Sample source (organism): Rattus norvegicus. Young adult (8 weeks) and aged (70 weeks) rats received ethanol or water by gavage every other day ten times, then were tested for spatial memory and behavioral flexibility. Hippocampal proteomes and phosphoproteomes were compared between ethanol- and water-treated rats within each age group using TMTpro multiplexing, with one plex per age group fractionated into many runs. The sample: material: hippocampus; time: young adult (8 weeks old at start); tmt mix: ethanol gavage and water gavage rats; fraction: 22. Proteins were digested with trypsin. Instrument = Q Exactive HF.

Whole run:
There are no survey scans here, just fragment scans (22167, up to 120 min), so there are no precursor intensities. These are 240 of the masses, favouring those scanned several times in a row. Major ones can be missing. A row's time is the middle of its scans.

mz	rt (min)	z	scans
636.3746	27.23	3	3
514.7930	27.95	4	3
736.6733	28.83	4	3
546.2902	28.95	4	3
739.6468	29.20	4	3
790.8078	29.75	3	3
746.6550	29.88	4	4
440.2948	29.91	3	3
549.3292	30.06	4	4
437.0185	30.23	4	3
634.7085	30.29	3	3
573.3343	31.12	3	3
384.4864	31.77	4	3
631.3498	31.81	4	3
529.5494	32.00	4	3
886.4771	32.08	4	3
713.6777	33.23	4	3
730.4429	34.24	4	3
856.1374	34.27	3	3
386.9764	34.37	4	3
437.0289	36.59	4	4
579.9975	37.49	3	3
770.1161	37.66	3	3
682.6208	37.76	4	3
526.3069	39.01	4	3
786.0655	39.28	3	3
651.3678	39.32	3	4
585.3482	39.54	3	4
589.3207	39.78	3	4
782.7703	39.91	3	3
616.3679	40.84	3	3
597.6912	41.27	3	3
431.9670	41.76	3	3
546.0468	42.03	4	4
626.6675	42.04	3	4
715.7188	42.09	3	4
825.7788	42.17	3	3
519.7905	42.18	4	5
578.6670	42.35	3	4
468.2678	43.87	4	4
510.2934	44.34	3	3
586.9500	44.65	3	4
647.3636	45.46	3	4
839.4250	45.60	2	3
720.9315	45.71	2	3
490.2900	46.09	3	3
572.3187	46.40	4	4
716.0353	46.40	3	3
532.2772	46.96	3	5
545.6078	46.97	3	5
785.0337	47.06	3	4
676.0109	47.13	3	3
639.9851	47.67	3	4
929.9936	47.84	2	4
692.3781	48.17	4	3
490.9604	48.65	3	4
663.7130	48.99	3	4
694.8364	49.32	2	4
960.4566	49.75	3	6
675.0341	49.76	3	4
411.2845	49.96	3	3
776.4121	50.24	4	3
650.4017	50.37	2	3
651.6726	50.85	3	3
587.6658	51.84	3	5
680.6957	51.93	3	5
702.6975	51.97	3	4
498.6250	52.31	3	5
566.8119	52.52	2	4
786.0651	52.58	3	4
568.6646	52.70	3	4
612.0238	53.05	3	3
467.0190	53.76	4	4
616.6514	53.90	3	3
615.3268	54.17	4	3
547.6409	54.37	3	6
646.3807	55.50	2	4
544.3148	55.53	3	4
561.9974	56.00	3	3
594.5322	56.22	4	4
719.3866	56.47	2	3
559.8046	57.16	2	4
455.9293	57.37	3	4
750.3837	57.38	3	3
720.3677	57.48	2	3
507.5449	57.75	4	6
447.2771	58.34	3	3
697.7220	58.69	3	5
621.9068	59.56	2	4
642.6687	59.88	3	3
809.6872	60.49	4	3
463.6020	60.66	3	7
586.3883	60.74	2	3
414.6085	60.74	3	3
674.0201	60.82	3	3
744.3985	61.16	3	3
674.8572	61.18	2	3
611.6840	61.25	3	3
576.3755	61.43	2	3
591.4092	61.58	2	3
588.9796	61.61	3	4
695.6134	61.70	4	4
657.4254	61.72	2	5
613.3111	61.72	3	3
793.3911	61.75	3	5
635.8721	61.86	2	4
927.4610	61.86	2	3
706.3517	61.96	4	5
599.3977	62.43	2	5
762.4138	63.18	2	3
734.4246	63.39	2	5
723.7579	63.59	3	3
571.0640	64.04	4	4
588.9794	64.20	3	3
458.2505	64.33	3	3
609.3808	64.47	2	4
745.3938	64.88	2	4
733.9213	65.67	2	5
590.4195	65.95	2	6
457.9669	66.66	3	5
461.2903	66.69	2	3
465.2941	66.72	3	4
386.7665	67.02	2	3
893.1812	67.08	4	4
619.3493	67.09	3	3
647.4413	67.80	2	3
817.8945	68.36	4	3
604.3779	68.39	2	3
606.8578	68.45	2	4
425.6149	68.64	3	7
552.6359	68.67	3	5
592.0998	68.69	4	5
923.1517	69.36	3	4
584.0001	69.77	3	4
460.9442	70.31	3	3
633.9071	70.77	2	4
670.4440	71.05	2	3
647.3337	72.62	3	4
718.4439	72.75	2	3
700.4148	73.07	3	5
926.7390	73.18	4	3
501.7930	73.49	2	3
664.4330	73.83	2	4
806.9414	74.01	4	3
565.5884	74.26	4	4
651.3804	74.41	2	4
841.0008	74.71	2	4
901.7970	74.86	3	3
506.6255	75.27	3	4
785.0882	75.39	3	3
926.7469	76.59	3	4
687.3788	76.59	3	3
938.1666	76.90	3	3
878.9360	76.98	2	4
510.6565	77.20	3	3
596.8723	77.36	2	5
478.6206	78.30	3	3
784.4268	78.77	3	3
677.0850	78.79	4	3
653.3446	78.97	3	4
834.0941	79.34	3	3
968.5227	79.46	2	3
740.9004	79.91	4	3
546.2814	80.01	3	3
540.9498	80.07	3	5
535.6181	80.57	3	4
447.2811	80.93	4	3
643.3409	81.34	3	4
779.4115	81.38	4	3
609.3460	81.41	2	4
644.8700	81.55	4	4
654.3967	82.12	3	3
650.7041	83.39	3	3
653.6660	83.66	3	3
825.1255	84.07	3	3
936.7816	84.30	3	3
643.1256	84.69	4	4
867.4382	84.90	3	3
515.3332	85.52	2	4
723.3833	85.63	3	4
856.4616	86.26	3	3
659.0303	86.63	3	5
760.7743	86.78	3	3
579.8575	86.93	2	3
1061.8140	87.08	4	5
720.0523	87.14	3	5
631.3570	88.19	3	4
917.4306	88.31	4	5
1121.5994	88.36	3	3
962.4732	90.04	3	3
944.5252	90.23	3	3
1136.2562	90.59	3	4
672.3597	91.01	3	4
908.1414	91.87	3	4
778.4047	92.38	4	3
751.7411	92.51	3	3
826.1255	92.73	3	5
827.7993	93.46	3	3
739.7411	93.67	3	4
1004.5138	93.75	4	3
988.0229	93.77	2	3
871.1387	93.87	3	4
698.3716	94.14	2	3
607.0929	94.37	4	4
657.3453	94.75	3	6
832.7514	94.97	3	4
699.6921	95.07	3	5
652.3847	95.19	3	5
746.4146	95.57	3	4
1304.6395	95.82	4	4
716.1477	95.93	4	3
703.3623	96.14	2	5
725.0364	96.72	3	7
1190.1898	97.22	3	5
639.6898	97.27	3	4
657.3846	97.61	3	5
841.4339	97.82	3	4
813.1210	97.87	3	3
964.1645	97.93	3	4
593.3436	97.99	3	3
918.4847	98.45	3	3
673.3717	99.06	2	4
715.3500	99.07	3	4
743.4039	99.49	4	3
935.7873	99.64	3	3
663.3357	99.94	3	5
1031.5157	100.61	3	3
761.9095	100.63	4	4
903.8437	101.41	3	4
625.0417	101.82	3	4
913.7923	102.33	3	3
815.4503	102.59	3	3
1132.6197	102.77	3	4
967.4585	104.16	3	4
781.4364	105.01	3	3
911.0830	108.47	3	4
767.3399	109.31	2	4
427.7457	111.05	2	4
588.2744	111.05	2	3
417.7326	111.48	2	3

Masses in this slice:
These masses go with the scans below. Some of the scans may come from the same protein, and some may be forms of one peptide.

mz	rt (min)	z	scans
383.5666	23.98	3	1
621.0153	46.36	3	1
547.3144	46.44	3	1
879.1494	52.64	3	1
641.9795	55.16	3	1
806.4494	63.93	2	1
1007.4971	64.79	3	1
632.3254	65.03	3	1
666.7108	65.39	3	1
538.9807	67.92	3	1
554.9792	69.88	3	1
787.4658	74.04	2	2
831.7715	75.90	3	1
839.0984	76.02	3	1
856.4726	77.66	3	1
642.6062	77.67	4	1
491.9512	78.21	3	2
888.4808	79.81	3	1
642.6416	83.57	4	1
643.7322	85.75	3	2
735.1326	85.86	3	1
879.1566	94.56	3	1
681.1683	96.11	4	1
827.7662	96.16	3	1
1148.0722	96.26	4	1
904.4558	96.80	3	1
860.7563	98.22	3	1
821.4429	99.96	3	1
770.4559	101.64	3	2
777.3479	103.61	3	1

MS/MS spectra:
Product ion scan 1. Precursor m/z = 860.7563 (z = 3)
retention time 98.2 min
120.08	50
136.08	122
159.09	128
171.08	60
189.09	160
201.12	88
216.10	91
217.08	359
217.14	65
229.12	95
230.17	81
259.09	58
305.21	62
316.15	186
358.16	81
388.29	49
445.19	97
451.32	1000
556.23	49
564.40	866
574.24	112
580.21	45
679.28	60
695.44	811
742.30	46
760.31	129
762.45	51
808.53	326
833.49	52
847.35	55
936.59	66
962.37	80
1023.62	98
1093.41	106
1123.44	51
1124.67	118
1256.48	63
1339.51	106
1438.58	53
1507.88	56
Marked peaks:
451.32	y1
564.40	y2
695.44	y3
808.53	y4
936.59	y5
1023.62	y6
1124.67	y7
217.08	b2
316.15	b3
445.19	b4
574.24	b5
760.31	b6
847.35	b7
962.37	b8
1093.41	b9
1256.48	b10
556.23	b5-H2O
742.30	b6-H2O
1339.51	b11-H2O
1438.58	b12-H2O
189.09	a2
201.12	int TV
216.10	int SQ
229.12	int EV
259.09	int EE
358.16	int EVE
136.08	immonium Y
159.09	immonium W
305.21	tag ion
Candidate: SEVEEWSDMYTVTSQLMLK(+304.21)
Estimated confidence: confident, 99%
Protein: Cell adhesion molecule 1 (Cadm1, Q6AYP5)

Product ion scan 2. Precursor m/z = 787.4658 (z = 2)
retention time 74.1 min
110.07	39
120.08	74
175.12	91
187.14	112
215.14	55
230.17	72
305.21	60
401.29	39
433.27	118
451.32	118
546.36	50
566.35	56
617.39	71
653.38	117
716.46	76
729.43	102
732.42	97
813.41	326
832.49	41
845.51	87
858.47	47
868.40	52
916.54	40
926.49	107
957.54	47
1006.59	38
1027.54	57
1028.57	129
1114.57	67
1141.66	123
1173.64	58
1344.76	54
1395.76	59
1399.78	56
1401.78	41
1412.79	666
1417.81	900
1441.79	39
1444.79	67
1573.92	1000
Marked peaks:
175.12	y1
401.29	y3
729.43	y6
858.47	y7
957.54	y8
1028.57	y9
1141.66	y10
433.27	b1
546.36	b2
617.39	b3
716.46	b4
845.51	b5
916.54	b6
1173.64	b8
1573.92	prec
305.21	tag ion
Candidate: (+304.21)-QIAVEAQEILR
Estimated confidence: confident, 99%
Protein: Flotillin-2 (Flot2, Q9Z2S9)

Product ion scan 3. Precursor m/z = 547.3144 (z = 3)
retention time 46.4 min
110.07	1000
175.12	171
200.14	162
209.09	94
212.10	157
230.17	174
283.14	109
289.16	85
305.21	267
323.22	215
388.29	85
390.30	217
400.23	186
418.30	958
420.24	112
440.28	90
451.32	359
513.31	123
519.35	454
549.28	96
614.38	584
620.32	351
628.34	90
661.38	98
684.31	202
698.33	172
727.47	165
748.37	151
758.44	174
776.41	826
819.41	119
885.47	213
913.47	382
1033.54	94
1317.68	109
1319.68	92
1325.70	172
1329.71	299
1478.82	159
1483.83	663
Marked peaks:
451.32	y1
614.38	y2
727.47	y3
420.24	b1
661.38	b3
776.41	b4
913.47	b5
885.47	a5
110.07	immonium H
305.21	tag ion
Candidate: (+304.21)-DQLDHIYK(+304.21)
Estimated confidence: confident, 99%
Protein: Clustered mitochondria protein homolog (Cluh, A0A0U1RRV5)

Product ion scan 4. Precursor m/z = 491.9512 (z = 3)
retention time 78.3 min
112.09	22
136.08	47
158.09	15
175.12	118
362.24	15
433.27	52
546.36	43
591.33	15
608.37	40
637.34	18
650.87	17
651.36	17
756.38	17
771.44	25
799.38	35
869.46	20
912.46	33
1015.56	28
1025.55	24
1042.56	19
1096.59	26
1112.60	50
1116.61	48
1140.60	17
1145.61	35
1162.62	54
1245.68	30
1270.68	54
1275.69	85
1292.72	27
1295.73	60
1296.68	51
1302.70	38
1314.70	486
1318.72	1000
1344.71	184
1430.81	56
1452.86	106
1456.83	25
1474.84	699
Marked peaks:
175.12	y1
433.27	b1
1042.56	b6
158.09	y1-NH3
1025.55	b6-NH3
591.33	b7-NH3++
112.09	immonium R-NH3
Candidate: (+304.21)-QMQPRPRTR
Estimated confidence: possible, 55%
Runners-up: other - possible, 45%
Protein: Similar to RIKEN cDNA 4930579G22 (Predicted) (Nupr2, A6J0P2), if the peptide is right

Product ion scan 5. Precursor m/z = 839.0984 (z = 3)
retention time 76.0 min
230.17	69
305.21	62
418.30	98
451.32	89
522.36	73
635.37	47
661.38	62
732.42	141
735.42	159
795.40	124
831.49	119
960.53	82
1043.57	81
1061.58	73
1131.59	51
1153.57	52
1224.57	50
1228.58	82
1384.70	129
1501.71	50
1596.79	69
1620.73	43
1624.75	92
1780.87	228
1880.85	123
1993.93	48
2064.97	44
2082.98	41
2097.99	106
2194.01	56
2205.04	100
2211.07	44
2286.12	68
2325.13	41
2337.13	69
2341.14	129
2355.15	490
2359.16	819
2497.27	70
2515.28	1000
Marked peaks:
451.32	y1
522.36	y2
1596.79	y11
1780.87	y13
2097.99	y16
418.30	b1
735.42	b4
1153.57	b8
1501.71	b11
1880.85	b14
1993.93	b15
2064.97	b16
2515.28	prec
305.21	tag ion
Candidate: (+304.21)-LSTEPSPDFSNYSEIAK(+304.21) + a sodium ion in place of a proton (+21.982 Da) (site open)
Estimated confidence: probable, 90%
Protein: Reticulon-4 (Rtn4, Q9JK11)

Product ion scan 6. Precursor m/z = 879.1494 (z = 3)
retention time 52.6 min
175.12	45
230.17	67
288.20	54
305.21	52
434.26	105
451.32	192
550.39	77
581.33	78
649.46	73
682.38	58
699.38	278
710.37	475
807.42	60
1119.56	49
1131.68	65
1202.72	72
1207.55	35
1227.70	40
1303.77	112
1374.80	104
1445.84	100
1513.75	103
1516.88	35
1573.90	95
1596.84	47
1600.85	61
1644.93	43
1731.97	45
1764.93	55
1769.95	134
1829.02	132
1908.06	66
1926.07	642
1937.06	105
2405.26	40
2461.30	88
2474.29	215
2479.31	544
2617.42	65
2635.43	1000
Marked peaks:
175.12	y1
288.20	y2
699.38	y6
1131.68	y7
1202.72	y8
1303.77	y9
1374.80	y10
1445.84	y11
1516.88	y12
1573.90	y13
1644.93	y14
1731.97	y15
1829.02	y16
1926.07	y17
434.26	b1
581.33	b2
710.37	b3
807.42	b4
1119.56	b8
1937.06	b14
1908.06	y17-H2O
682.38	a3
2635.43	prec
305.21	tag ion
Candidate: (+304.21)-EFEPPSAGAAATAK(+304.21)PGQEIR
Estimated confidence: confident, 99%
Protein: Endoplasmic reticulum junction formation protein lunapark (Lnpk, A6HMC2)

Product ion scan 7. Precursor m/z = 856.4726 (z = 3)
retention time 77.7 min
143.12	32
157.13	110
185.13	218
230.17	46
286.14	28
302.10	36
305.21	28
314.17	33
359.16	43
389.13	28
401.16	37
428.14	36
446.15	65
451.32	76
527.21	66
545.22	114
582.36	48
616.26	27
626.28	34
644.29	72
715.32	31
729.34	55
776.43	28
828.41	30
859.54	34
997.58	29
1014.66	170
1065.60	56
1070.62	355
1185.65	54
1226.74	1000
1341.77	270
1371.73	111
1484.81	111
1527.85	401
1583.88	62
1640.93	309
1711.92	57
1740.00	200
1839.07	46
Marked peaks:
451.32	y1
582.36	y2
1014.66	y3
1226.74	y5
1341.77	y6
1527.85	y7
1640.93	y8
1740.00	y9
1839.07	y10
185.13	b2
729.34	b8
828.41	b9
157.13	a2
286.14	int ADV
302.10	int DAD
314.17	int DVV
359.16	int VGSD
389.13	int SDAD
401.16	int DADV
776.43	int PDK(+304.21)M
305.21	tag ion
Candidate: IAVGSDADVVIWDPDK(+304.21)MK(+304.21)
Estimated confidence: confident, 99%
Protein: Dihydropyrimidinase-related protein 1 (Crmp1, Q62950)

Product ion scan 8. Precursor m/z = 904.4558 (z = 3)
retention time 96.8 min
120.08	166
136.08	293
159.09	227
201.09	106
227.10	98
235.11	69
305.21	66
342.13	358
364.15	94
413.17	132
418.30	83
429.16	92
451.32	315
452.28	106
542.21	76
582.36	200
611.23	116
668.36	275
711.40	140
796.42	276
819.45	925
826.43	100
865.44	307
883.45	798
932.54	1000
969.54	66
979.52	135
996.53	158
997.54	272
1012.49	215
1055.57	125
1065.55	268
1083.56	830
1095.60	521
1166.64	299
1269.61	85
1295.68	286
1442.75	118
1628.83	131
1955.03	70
Marked peaks:
451.32	y1
582.36	y2
711.40	y3
826.43	y4
883.45	y5
1012.49	y6
1269.61	y8
418.30	b1
819.45	b5
932.54	b6
1095.60	b7
1166.64	b8
1295.68	b9
1442.75	b10
1628.83	b11
865.44	y5-H2O
201.09	int AE
235.11	int YA
364.15	int YAE
120.08	immonium F
136.08	immonium Y
159.09	immonium W
305.21	tag ion
Candidate: (+304.21)-LTANDIYAEFWAEGDEMK(+304.21)
Estimated confidence: confident, 99%
Protein: cAMP and cAMP-inhibited cGMP 3',5'-cyclic phosphodiesterase 10A (Pde10a, Q9QYJ6)

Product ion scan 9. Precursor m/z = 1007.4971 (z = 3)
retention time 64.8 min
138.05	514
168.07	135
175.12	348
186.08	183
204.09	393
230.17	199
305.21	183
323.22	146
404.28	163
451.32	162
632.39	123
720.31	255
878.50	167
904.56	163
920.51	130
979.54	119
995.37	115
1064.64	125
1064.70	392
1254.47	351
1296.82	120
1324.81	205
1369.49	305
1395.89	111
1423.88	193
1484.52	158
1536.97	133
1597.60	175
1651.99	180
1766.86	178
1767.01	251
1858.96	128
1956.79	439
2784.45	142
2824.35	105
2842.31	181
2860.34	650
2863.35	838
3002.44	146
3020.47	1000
Marked peaks:
175.12	y1
720.31	y6
995.37	y8
1254.47	y10
1369.49	y11
1484.52	y12
1597.60	y13
1956.79	y16
404.28	b1
632.39	b3
1064.70	b4
1324.81	b6
1423.88	b7
1536.97	b8
1651.99	b9
1767.01	b10
1296.82	a6
1395.89	a7
3020.47	prec
305.21	tag ion
Candidate: (+304.21)-VEVK(+304.21)PYVLDDQMC(+57.02)DEC(+57.02)QGAR
Estimated confidence: confident, 99%
Protein: a variant or close relative of Cytoplasmic polyadenylation element binding protein 3 (Cpeb3, D4AD99)

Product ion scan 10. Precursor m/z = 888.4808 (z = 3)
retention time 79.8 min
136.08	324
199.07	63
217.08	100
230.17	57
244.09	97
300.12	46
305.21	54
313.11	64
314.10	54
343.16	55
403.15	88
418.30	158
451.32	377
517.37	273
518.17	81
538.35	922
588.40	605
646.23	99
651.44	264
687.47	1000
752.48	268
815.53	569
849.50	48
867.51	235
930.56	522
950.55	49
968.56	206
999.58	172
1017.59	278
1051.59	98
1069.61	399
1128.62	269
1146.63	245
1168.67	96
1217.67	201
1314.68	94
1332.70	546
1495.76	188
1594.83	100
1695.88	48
Marked peaks:
451.32	y1
538.35	y2
651.44	y3
752.48	y4
867.51	y5
968.56	y6
1069.61	y7
1168.67	y8
418.30	b1
517.37	b2
588.40	b3
687.47	b4
815.53	b5
930.56	b6
1017.59	b7
1146.63	b8
1217.67	b9
1332.70	b10
1495.76	b11
1594.83	b12
1695.88	b13
849.50	y5-H2O
950.55	y6-H2O
1051.59	y7-H2O
999.58	b7-H2O
1128.62	b8-H2O
1314.68	b10-H2O
199.07	int SE-H2O
217.08	int SE
244.09	int QD
343.16	int VQD
403.15	int DSEA
136.08	immonium Y
305.21	tag ion
Candidate: (+304.21)-LVAVQDSEADYVTTDTLSK(+304.21)
Estimated confidence: confident, 99%
Protein: Reticulon-4 (Rtn4, Q9JK11)

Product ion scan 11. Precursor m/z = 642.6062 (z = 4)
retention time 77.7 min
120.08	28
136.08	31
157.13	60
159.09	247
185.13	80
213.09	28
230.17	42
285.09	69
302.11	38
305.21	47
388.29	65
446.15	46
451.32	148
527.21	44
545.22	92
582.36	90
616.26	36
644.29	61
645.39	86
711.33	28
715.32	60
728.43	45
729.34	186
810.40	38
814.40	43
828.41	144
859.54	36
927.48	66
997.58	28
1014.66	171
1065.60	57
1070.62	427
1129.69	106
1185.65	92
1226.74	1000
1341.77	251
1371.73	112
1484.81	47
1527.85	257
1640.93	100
Same neutral mass as scan 7, in a different charge state and at about the same time. Shared peaks include that scan's b9, y1, y2, y3, y5, y6, y7 and y8.
Marked peaks:
451.32	y1
582.36	y2
1014.66	y3
1129.69	y4
1226.74	y5
1341.77	y6
1527.85	y7
1640.93	y8
185.13	b2
729.34	b8
828.41	b9
927.48	b10
711.33	b8-H2O
810.40	b9-H2O
157.13	a2
213.09	int DP
302.11	int WD
645.39	int PDK(+304.21)
159.09	immonium W
305.21	tag ion
Candidate: IAVGSDADVVIWDPDK(+304.21)MK(+304.21)
Estimated confidence: confident, 99%
Protein: Dihydropyrimidinase-related protein 1 (Crmp1, Q62950)

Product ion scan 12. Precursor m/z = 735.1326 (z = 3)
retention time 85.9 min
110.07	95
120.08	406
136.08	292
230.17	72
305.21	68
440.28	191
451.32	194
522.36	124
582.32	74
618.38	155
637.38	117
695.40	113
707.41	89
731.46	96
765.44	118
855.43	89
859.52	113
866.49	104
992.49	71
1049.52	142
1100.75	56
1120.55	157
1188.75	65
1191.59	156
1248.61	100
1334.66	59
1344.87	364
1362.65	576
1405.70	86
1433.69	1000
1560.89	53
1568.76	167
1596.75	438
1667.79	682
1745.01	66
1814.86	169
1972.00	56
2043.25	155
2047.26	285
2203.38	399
Marked peaks:
1100.75	y7
1344.87	y9
618.38	b3
731.46	b4
859.52	b5
2203.38	prec
120.08	immonium F
305.21	tag ion
Candidate: (+304.21)-ALELQPFAVK(+304.21)PLLR
Estimated confidence: probable, 90%
Protein: Sperm-associated antigen 1 (Spag1, Q5U2X2)

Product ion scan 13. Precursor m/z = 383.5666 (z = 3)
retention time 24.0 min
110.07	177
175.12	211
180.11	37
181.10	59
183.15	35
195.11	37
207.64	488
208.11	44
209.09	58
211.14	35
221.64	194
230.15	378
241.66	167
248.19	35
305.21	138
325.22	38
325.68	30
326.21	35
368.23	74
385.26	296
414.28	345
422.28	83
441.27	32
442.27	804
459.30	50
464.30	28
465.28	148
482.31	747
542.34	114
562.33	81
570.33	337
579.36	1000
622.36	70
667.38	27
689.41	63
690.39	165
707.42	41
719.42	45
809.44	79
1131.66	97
Marked peaks:
175.12	y1
385.26	y3
482.31	y4
241.66	y4++
579.36	y5
707.42	y6
442.27	b1
221.64	b1++
570.33	b2
667.38	b3
368.23	y3-NH3
464.30	y4-H2O
465.28	y4-NH3
562.33	y5-NH3
690.39	y6-NH3
325.68	b3-NH3++
414.28	a1
542.34	a2
183.15	int PI-CO
195.11	int PP
211.14	int PI
110.07	immonium H
305.21	tag ion
Candidate: (+304.21)-HQPPPIR
Estimated confidence: confident, 99%
Protein: Dihydropyrimidinase-related protein 1 (Crmp1, Q62950)

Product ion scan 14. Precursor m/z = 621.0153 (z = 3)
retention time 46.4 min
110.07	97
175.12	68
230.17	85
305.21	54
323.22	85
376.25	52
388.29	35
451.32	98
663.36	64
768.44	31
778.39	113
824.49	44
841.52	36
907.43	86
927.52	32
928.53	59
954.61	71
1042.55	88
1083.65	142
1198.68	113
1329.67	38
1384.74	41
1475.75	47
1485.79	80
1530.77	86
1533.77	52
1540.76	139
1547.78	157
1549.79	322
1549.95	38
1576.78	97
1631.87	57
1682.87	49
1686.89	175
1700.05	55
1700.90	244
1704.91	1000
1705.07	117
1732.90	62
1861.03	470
Marked peaks:
175.12	y1
841.52	y4
954.61	y5
1083.65	y6
1198.68	y7
1384.74	y9
1485.79	y10
376.25	b1
663.36	b4
778.39	b5
907.43	b6
824.49	y4-NH3
1861.03	prec
305.21	tag ion
Candidate: (+304.21)-ATADDELSFK(+304.21)R
Estimated confidence: confident, 99%
Protein: Growth factor receptor-bound protein 2 (Grb2, P62994)

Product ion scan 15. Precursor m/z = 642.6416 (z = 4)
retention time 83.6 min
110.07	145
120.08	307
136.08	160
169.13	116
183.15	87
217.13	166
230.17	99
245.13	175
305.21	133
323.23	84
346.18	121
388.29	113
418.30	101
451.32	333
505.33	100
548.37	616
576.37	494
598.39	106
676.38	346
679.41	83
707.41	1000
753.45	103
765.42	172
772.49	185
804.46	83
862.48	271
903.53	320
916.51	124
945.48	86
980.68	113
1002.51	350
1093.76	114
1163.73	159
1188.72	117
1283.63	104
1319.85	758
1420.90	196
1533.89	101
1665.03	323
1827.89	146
Marked peaks:
451.32	y1
548.37	y2
980.68	y3
1093.76	y4
1319.85	y6
1420.90	y7
1665.03	y9
418.30	b1
505.33	b2
576.37	b3
707.41	b4
804.46	b5
903.53	b6
679.41	a4
217.13	int PF-CO
245.13	int PF
346.18	int PFT
772.49	int PELK(+304.21)
120.08	immonium F
305.21	tag ion
Candidate: (+304.21)-LSAMPVPFTPELK(+304.21)PK(+304.21)
Estimated confidence: confident, 99%
Protein: High mobility group nucleosome-binding domain-containing protein 5 (Hmgn5, B4F777)

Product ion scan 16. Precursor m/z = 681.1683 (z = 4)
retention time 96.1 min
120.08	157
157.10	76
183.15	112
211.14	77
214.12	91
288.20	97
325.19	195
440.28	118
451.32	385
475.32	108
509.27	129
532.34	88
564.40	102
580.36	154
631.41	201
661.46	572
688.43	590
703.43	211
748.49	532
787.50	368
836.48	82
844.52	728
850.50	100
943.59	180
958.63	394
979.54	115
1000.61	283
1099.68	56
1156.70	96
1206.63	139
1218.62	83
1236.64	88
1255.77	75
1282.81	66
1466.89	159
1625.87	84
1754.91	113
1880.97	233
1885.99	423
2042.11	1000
Marked peaks:
451.32	y1
564.40	y2
661.46	y3
748.49	y4
958.63	y6
1282.81	y9
1466.89	y11
475.32	b2
532.34	b3
631.41	b4
688.43	b5
787.50	b6
844.52	b7
943.59	b8
1000.61	b9
1099.68	b10
1156.70	b11
1255.77	b12
157.10	int VG
183.15	int PL-CO
211.14	int PL
214.12	int GVG
325.19	int PLN
509.27	int PSPLN
Candidate: (+304.21)-AVGVGVGVGVGVPSPLNPISPLK(+304.21)
Estimated confidence: confident, 99%
Protein: Cytoplasmic polyadenylation element binding protein 3 (Cpeb3, D4AD99)

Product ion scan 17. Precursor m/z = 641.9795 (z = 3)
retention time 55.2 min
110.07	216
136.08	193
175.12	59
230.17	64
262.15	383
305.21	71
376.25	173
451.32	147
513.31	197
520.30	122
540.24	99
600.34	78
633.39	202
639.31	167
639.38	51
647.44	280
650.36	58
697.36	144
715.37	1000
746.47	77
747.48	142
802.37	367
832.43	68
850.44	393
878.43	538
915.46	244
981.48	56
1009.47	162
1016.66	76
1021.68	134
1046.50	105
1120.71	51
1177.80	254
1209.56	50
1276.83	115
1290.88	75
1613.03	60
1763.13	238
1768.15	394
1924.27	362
Marked peaks:
175.12	y1
262.15	y2
540.24	y4
639.31	y5
802.37	y6
915.46	y7
1046.50	y8
1209.56	y9
376.25	b1
513.31	b2
600.34	b3
715.37	b4
878.43	b5
1009.47	b6
697.36	b4-H2O
850.44	a5
981.48	a6
110.07	immonium H
136.08	immonium Y
305.21	tag ion
Candidate: (+304.21)-AHSDYMLYVYDSR
Estimated confidence: confident, 99%
Protein: a variant or close relative of Cell adhesion molecule 1 (Cadm1, Q6AYP5)

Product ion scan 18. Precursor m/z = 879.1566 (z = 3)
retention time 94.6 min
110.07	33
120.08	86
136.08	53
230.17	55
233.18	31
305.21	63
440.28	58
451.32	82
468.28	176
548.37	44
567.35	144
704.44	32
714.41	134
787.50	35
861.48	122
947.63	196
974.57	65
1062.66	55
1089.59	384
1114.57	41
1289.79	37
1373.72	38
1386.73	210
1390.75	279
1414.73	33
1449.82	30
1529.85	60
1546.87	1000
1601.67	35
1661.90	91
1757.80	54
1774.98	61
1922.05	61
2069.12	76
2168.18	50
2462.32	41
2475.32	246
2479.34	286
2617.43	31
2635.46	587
Marked peaks:
451.32	y1
947.63	y5
1062.66	y6
1289.79	y8
1449.82	y9
1546.87	y10
1661.90	y11
1774.98	y12
1922.05	y13
2069.12	y14
2168.18	y15
468.28	b1
567.35	b2
714.41	b3
861.48	b4
974.57	b5
1089.59	b6
704.44	y3-NH3
1529.85	y10-NH3
440.28	a1
2635.46	prec
120.08	immonium F
136.08	immonium Y
305.21	tag ion
Candidate: (+304.21)-YVFFLDPC(+57.02)NLDLINRK(+304.21)
Estimated confidence: confident, 99%
Protein: Choline transporter-like protein 1 (Slc44a1, Q8VII6)

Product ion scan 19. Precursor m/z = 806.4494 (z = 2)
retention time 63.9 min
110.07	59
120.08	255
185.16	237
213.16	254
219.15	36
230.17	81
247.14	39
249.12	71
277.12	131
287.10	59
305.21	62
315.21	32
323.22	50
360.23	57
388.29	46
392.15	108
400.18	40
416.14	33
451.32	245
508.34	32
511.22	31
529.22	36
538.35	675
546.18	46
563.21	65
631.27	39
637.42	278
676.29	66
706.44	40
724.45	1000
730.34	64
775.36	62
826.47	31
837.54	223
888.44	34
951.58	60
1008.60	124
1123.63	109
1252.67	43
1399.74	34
Marked peaks:
451.32	y1
538.35	y2
637.42	y3
724.45	y4
837.54	y5
951.58	y6
1008.60	y7
1123.63	y8
1252.67	y9
1399.74	y10
213.16	b2
360.23	b3
775.36	b7
888.44	b8
706.44	y4-H2O
185.16	a2
219.15	int VF-CO
247.14	int VF
249.12	int FE-CO
277.12	int FE
287.10	int DGN
392.15	int FED
400.18	int DGNI
416.14	int EDGN
120.08	immonium F
305.21	tag ion
Candidate: IVFEDGNISVSK(+304.21)
Estimated confidence: confident, 99%
Protein: Dihydropyrimidinase-related protein 1 (Crmp1, Q62950)

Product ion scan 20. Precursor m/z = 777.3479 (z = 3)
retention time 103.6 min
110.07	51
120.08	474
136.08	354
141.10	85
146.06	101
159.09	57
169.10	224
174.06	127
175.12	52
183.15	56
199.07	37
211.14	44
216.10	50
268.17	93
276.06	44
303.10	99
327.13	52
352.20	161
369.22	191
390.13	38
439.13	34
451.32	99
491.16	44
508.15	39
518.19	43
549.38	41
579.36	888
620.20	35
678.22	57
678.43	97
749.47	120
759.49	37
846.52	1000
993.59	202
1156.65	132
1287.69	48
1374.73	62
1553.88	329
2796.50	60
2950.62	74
Marked peaks:
175.12	y1
369.22	y3
579.36	y5
678.43	y6
749.47	y7
846.52	y8
993.59	y9
1156.65	y10
1287.69	y11
1374.73	y12
174.06	b1
303.10	b2
390.13	b3
518.19	b4
678.22	b5
352.20	y3-NH3
146.06	a1
141.10	int PA-CO
169.10	int PA
183.15	int PL-CO
211.14	int PL
216.10	int SQ
268.17	int PAV
276.06	int C(+57.02)D
439.13	int C(+57.02)DY
491.16	int SQC(+57.02)D
120.08	immonium F
136.08	immonium Y
Candidate: (+42.01)-MESQC(+57.02)DYSMYFPAVPLPPR
Estimated confidence: confident, 99%
Protein: Trafficking protein particle complex subunit 14 (Trappc14, A0A0G2KAX2)

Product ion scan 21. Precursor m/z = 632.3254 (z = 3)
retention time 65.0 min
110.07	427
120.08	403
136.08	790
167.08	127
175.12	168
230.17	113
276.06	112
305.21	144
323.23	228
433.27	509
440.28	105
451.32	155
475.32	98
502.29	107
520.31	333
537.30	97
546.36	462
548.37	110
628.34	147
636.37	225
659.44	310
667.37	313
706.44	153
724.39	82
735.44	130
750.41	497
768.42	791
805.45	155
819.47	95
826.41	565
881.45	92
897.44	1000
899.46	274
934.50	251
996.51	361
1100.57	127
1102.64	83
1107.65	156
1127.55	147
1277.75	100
Marked peaks:
175.12	y1
628.34	y5
826.41	y7
897.44	y8
996.51	y9
1127.55	y10
433.27	b1
520.31	b2
667.37	b3
768.42	b4
899.46	b5
502.29	b2-H2O
750.41	b4-H2O
881.45	b5-H2O
120.08	immonium F
305.21	tag ion
Candidate: (+304.21)-QSFTMVADT(-18.01)PENLR
Estimated confidence: possible, 60%
Runners-up: (+304.21)-QSFTMVAD(-18.01)TPENLR - unlikely, 30%
Too few site-determining ions to place the modification firmly.
Protein: LIM and SH3 domain protein 1 (Lasp1, Q99MZ8)

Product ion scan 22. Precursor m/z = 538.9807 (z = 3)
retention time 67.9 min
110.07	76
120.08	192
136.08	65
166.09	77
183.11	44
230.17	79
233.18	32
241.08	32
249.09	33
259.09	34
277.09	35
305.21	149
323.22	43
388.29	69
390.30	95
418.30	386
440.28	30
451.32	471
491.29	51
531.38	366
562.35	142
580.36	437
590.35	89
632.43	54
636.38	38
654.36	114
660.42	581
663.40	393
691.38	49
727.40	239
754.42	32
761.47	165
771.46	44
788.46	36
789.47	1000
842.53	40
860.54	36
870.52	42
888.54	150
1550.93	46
Marked peaks:
451.32	y1
580.36	y2
727.40	y3
418.30	b1
531.38	b2
660.42	b3
789.47	b4
888.54	b5
562.35	y2-H2O
663.40	y3-CH4SO
771.46	b4-H2O
870.52	b5-H2O
390.30	a1
632.43	a3
761.47	a4
860.54	a5
241.08	int EE-H2O
249.09	int M(+15.99)E-CO
259.09	int EE
277.09	int M(+15.99)E
305.21	tag ion
Candidate: (+304.21)-ILEEVM(+15.99)EK(+304.21)
Estimated confidence: confident, 99%
Protein: Endoplasmic reticulum junction formation protein lunapark (Lnpk, A6HMC2)

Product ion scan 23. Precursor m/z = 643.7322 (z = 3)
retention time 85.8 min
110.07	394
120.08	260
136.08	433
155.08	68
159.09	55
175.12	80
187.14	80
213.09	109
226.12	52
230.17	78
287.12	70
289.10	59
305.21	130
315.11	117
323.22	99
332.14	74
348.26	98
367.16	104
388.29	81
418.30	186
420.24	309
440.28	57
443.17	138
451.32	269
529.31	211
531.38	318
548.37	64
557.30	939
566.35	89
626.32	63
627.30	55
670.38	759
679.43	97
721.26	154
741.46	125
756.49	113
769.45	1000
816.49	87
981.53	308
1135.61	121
Marked peaks:
451.32	y1
566.35	y2
679.43	y3
816.49	y4
418.30	b1
531.38	b2
756.49	b4
110.07	immonium H
120.08	immonium F
305.21	tag ion
Candidate: (+304.21)-LLPQFPLHLDK(+304.21)
Estimated confidence: confident, 99%
Protein: Carnosine N-methyltransferase (Carnmt1, Q5BJZ6)

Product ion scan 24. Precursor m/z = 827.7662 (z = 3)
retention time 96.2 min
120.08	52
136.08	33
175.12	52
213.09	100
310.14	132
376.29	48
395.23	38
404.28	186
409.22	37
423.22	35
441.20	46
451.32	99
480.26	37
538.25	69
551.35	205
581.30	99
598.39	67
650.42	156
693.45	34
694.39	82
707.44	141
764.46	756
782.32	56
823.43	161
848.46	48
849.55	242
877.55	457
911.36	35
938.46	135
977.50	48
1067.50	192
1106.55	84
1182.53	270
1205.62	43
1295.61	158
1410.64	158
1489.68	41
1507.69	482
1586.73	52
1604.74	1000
Marked peaks:
175.12	y1
409.22	y3
480.26	y4
581.30	y5
694.39	y6
823.43	y7
938.46	y8
1067.50	y9
1182.53	y10
1295.61	y11
1410.64	y12
1507.69	y13
1604.74	y14
404.28	b1
551.35	b2
650.42	b3
707.44	b4
764.46	b5
877.55	b6
1489.68	y13-H2O
1586.73	y14-H2O
376.29	a1
849.55	a6
213.09	int PD
310.14	int PPD
423.22	int LPPD
441.20	int PDID
538.25	int PPDID
120.08	immonium F
Candidate: (+304.21)-VFVGGLPPDIDEDEITASFR
Estimated confidence: confident, 99%
Protein: Cytoplasmic polyadenylation element binding protein 3 (Cpeb3, D4AD99)

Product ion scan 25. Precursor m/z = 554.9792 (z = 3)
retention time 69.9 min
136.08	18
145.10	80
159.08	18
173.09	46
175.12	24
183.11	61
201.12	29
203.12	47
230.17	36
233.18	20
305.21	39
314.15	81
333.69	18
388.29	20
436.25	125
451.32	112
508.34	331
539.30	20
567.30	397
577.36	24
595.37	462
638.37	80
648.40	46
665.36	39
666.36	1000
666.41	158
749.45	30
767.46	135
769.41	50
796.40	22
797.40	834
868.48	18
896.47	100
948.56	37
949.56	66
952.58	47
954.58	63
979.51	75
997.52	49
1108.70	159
Marked peaks:
451.32	y1
508.34	y2
595.37	y3
666.41	y4
767.46	y5
436.25	b1
567.30	b2
666.36	b3
797.40	b4
896.47	b5
997.52	b6
577.36	y3-H2O
648.40	y4-H2O
749.45	y5-H2O
979.51	b6-H2O
539.30	a2
638.37	a3
769.41	a4
868.48	a5
145.10	int TA-CO
159.08	int AS
173.09	int TA
183.11	int VT-H2O
201.12	int VT
305.21	tag ion
Candidate: (+304.21)-MMVMVTASGK(+304.21)
Estimated confidence: confident, 99%
Protein: ER membrane protein complex subunit 1 (Emc1, A0A8I5ZYA8)

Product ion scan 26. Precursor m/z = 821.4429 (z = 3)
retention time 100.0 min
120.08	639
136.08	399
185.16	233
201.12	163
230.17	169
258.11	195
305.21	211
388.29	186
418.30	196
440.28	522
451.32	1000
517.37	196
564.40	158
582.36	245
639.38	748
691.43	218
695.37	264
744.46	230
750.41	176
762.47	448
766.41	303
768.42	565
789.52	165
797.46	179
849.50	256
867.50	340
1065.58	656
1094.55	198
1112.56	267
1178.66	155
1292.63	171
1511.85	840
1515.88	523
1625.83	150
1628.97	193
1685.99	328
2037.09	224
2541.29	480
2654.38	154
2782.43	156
Marked peaks:
451.32	y1
582.36	y2
639.38	y3
768.42	y4
867.50	y5
1112.56	b11
750.41	y4-H2O
1094.55	b11-H2O
185.16	a2
305.21	tag ion
Candidate: VIQGDGVDINTLQEIVEGMK(+304.21)
Estimated confidence: probable, 90%
Protein: Nicotinamide phosphoribosyltransferase (Nampt, Q80Z29)

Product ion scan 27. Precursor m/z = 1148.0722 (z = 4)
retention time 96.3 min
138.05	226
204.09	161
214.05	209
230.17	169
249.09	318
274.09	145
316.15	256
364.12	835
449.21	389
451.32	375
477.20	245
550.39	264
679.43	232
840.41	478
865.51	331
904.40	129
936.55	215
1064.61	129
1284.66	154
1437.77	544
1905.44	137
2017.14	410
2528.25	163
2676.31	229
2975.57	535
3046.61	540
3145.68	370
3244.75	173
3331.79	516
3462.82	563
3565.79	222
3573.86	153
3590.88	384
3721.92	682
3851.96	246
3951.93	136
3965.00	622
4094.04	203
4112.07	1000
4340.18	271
Marked peaks:
451.32	y1
550.39	y2
679.43	y3
865.51	y4
936.55	y5
1064.61	y6
1437.77	y9
2017.14	y11
3851.96	y27
1284.66	y27+++
249.09	b2
364.12	b3
477.20	b4
3573.86	y25-H2O
449.21	a4
Candidate: TM(+15.99)DIFNEMQMSVVAPVREEYADFK(+304.21)PFEQAWEVK(+304.21)
Estimated confidence: probable, 90%
Protein: Reticulon-4 (Rtn4, Q9JK11)

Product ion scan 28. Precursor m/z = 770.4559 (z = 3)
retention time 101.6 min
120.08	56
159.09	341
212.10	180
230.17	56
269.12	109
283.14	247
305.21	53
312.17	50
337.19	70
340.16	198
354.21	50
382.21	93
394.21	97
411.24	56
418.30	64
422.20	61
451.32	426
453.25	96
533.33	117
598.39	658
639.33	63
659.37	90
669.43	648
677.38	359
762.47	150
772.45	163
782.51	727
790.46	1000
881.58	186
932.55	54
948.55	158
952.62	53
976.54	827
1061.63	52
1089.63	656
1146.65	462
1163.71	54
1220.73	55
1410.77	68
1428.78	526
Marked peaks:
451.32	y1
598.39	y2
669.43	y3
782.51	y4
881.58	y5
952.62	y6
1163.71	y8
1220.73	y9
418.30	b1
533.33	b2
677.38	b4
790.46	b5
976.54	b6
1089.63	b7
1146.65	b8
1428.78	b11
659.37	b4-H2O
772.45	b5-H2O
1410.77	b11-H2O
762.47	a5
948.55	a6
1061.63	a7
212.10	int PN
269.12	int GPN
283.14	int PNA
340.16	int GPNA
382.21	int LGPN
120.08	immonium F
159.09	immonium W
305.21	tag ion
Candidate: (+304.21)-LDGSIWLGPNAVLAFK(+304.21)
Estimated confidence: confident, 99%
Protein: L-2-hydroxyglutarate dehydrogenase, mitochondrial (L2hgdh, D3ZVS2)

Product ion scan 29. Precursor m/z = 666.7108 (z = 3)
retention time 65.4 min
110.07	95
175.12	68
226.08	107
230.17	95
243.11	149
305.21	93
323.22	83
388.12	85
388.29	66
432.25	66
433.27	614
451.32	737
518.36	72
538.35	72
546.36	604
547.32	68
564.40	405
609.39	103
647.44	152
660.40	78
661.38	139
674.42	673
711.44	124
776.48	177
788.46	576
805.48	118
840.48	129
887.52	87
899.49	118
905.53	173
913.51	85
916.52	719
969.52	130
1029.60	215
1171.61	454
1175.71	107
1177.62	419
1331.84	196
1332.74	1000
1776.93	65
Marked peaks:
451.32	y1
564.40	y2
711.44	y3
840.48	y4
969.52	y5
433.27	b1
546.36	b2
674.42	b3
788.46	b4
916.52	b5
1029.60	b6
647.44	y3-CH4SO
776.48	y4-CH4SO
905.53	y5-CH4SO
899.49	b5-NH3
518.36	a2
243.11	int QN
305.21	tag ion
Candidate: (+304.21)-QIQNQLEEM(+15.99)LK(+304.21)
Estimated confidence: confident, 99%
Protein: BAR/IMD domain-containing adapter protein 2 (Baiap2, Q6GMN2)

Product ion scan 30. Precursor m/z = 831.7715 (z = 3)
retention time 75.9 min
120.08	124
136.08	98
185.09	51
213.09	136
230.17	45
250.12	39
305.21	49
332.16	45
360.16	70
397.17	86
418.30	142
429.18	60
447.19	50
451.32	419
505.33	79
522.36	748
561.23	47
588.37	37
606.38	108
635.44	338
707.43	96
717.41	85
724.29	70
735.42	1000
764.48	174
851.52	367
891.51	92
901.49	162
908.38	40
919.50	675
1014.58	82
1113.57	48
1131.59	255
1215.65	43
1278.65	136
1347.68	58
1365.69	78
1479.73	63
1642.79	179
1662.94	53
Compared with scan 5, the neutral mass is about 21.98 Da lighter. Recurring here: that scan's b1, b4, y1 and y2. Moved by the same mass: that scan's b8 to 1131.59, b11 to 1479.73.
Marked peaks:
451.32	y1
522.36	y2
635.44	y3
764.48	y4
851.52	y5
1014.58	y6
1215.65	y8
418.30	b1
505.33	b2
606.38	b3
735.42	b4
919.50	b6
1131.59	b8
1278.65	b9
1365.69	b10
1479.73	b11
1642.79	b12
588.37	b3-H2O
717.41	b4-H2O
901.49	b6-H2O
1113.57	b8-H2O
1347.68	b10-H2O
707.43	a4
891.51	a6
185.09	int PS
213.09	int PD
360.16	int PDF
397.17	int PSPD
447.19	int SPDF
561.23	int PDFSN
724.29	int PDFSNY
120.08	immonium F
136.08	immonium Y
305.21	tag ion
Candidate: (+304.21)-LSTEPSPDFSNYSEIAK(+304.21)
Estimated confidence: confident, 99%
Protein: Reticulon-4 (Rtn4, Q9JK11)

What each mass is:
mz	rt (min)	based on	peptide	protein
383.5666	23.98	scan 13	(+304.21)-HQPPPIR	Crmp1
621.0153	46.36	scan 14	(+304.21)-ATADDELSFK(+304.21)R	Grb2
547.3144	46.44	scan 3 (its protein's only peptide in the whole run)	(+304.21)-DQLDHIYK(+304.21)	Cluh (rests on one peptide)
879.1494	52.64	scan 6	(+304.21)-EFEPPSAGAAATAK(+304.21)PGQEIR	Lnpk
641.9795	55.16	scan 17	(+304.21)-AHSDYMLYVYDSR	a variant or close relative of Cadm1
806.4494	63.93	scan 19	IVFEDGNISVSK(+304.21)	Crmp1
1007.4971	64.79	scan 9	(+304.21)-VEVK(+304.21)PYVLDDQMC(+57.02)DEC(+57.02)QGAR	a variant or close relative of Cpeb3
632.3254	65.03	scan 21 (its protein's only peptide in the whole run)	(+304.21)-QSFTMVADT(-18.01)PENLR (site uncertain)	Lasp1 (rests on one peptide)
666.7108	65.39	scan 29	(+304.21)-QIQNQLEEM(+15.99)LK(+304.21)	Baiap2
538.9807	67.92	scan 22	(+304.21)-ILEEVM(+15.99)EK(+304.21)	Lnpk
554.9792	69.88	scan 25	(+304.21)-MMVMVTASGK(+304.21)	Emc1
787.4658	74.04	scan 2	(+304.21)-QIAVEAQEILR	Flot2
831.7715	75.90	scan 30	(+304.21)-LSTEPSPDFSNYSEIAK(+304.21)	Rtn4
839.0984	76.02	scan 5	(+304.21)-LSTEPSPDFSNYSEIAK(+304.21) with a sodium ion in place of a proton (+21.982 Da) (unlocalised)	Rtn4
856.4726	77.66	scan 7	IAVGSDADVVIWDPDK(+304.21)MK(+304.21)	Crmp1
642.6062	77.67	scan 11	IAVGSDADVVIWDPDK(+304.21)MK(+304.21)	Crmp1
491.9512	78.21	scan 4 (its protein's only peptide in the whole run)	(+304.21)-QMQPRPRTR (uncertain)	Nupr2, if the peptide is right (rests on one peptide)
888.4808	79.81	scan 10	(+304.21)-LVAVQDSEADYVTTDTLSK(+304.21)	Rtn4
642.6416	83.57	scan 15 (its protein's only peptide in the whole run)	(+304.21)-LSAMPVPFTPELK(+304.21)PK(+304.21)	Hmgn5 (rests on one peptide)
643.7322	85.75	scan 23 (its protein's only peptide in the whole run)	(+304.21)-LLPQFPLHLDK(+304.21)	Carnmt1 (rests on one peptide)
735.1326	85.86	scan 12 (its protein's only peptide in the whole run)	(+304.21)-ALELQPFAVK(+304.21)PLLR	Spag1 (rests on one peptide)
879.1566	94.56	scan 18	(+304.21)-YVFFLDPC(+57.02)NLDLINRK(+304.21)	Slc44a1
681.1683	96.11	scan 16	(+304.21)-AVGVGVGVGVGVPSPLNPISPLK(+304.21)	Cpeb3
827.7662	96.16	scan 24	(+304.21)-VFVGGLPPDIDEDEITASFR	Cpeb3
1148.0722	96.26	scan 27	TM(+15.99)DIFNEMQMSVVAPVREEYADFK(+304.21)PFEQAWEVK(+304.21)	Rtn4
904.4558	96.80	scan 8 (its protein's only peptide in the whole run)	(+304.21)-LTANDIYAEFWAEGDEMK(+304.21)	Pde10a (rests on one peptide)
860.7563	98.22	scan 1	SEVEEWSDMYTVTSQLMLK(+304.21)	Cadm1
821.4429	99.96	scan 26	VIQGDGVDINTLQEIVEGMK(+304.21)	Nampt
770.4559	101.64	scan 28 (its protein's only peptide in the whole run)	(+304.21)-LDGSIWLGPNAVLAFK(+304.21)	L2hgdh (rests on one peptide)
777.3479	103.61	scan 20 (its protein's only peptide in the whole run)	(+42.01)-MESQC(+57.02)DYSMYFPAVPLPPR	Trappc14 (rests on one peptide)

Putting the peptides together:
- Scans 1 and 17: 2 peptides of Cell adhesion molecule 1 (Cadm1, Q6AYP5) or of its close relatives.
- Scans 5, 10, 27 and 30: 3 peptides of Reticulon-4 (Rtn4, Q9JK11). These scans cover residues 347-379, 496-514 and 684-700 of its 1163 residues.
- Scans 6 and 22: 2 peptides of Endoplasmic reticulum junction formation protein lunapark (Lnpk, A6HMC2). These scans cover residues 119-126 and 148-167 of its 425 residues.
- Scans 7, 11, 13 and 19: 3 peptides of Dihydropyrimidinase-related protein 1 (Crmp1, Q62950). These scans cover residues 401-418, 452-463 and 526-532 of its 572 residues.
- Scans 9, 16 and 24: 3 peptides of Cytoplasmic polyadenylation element binding protein 3 (Cpeb3, D4AD99) or of its close relatives.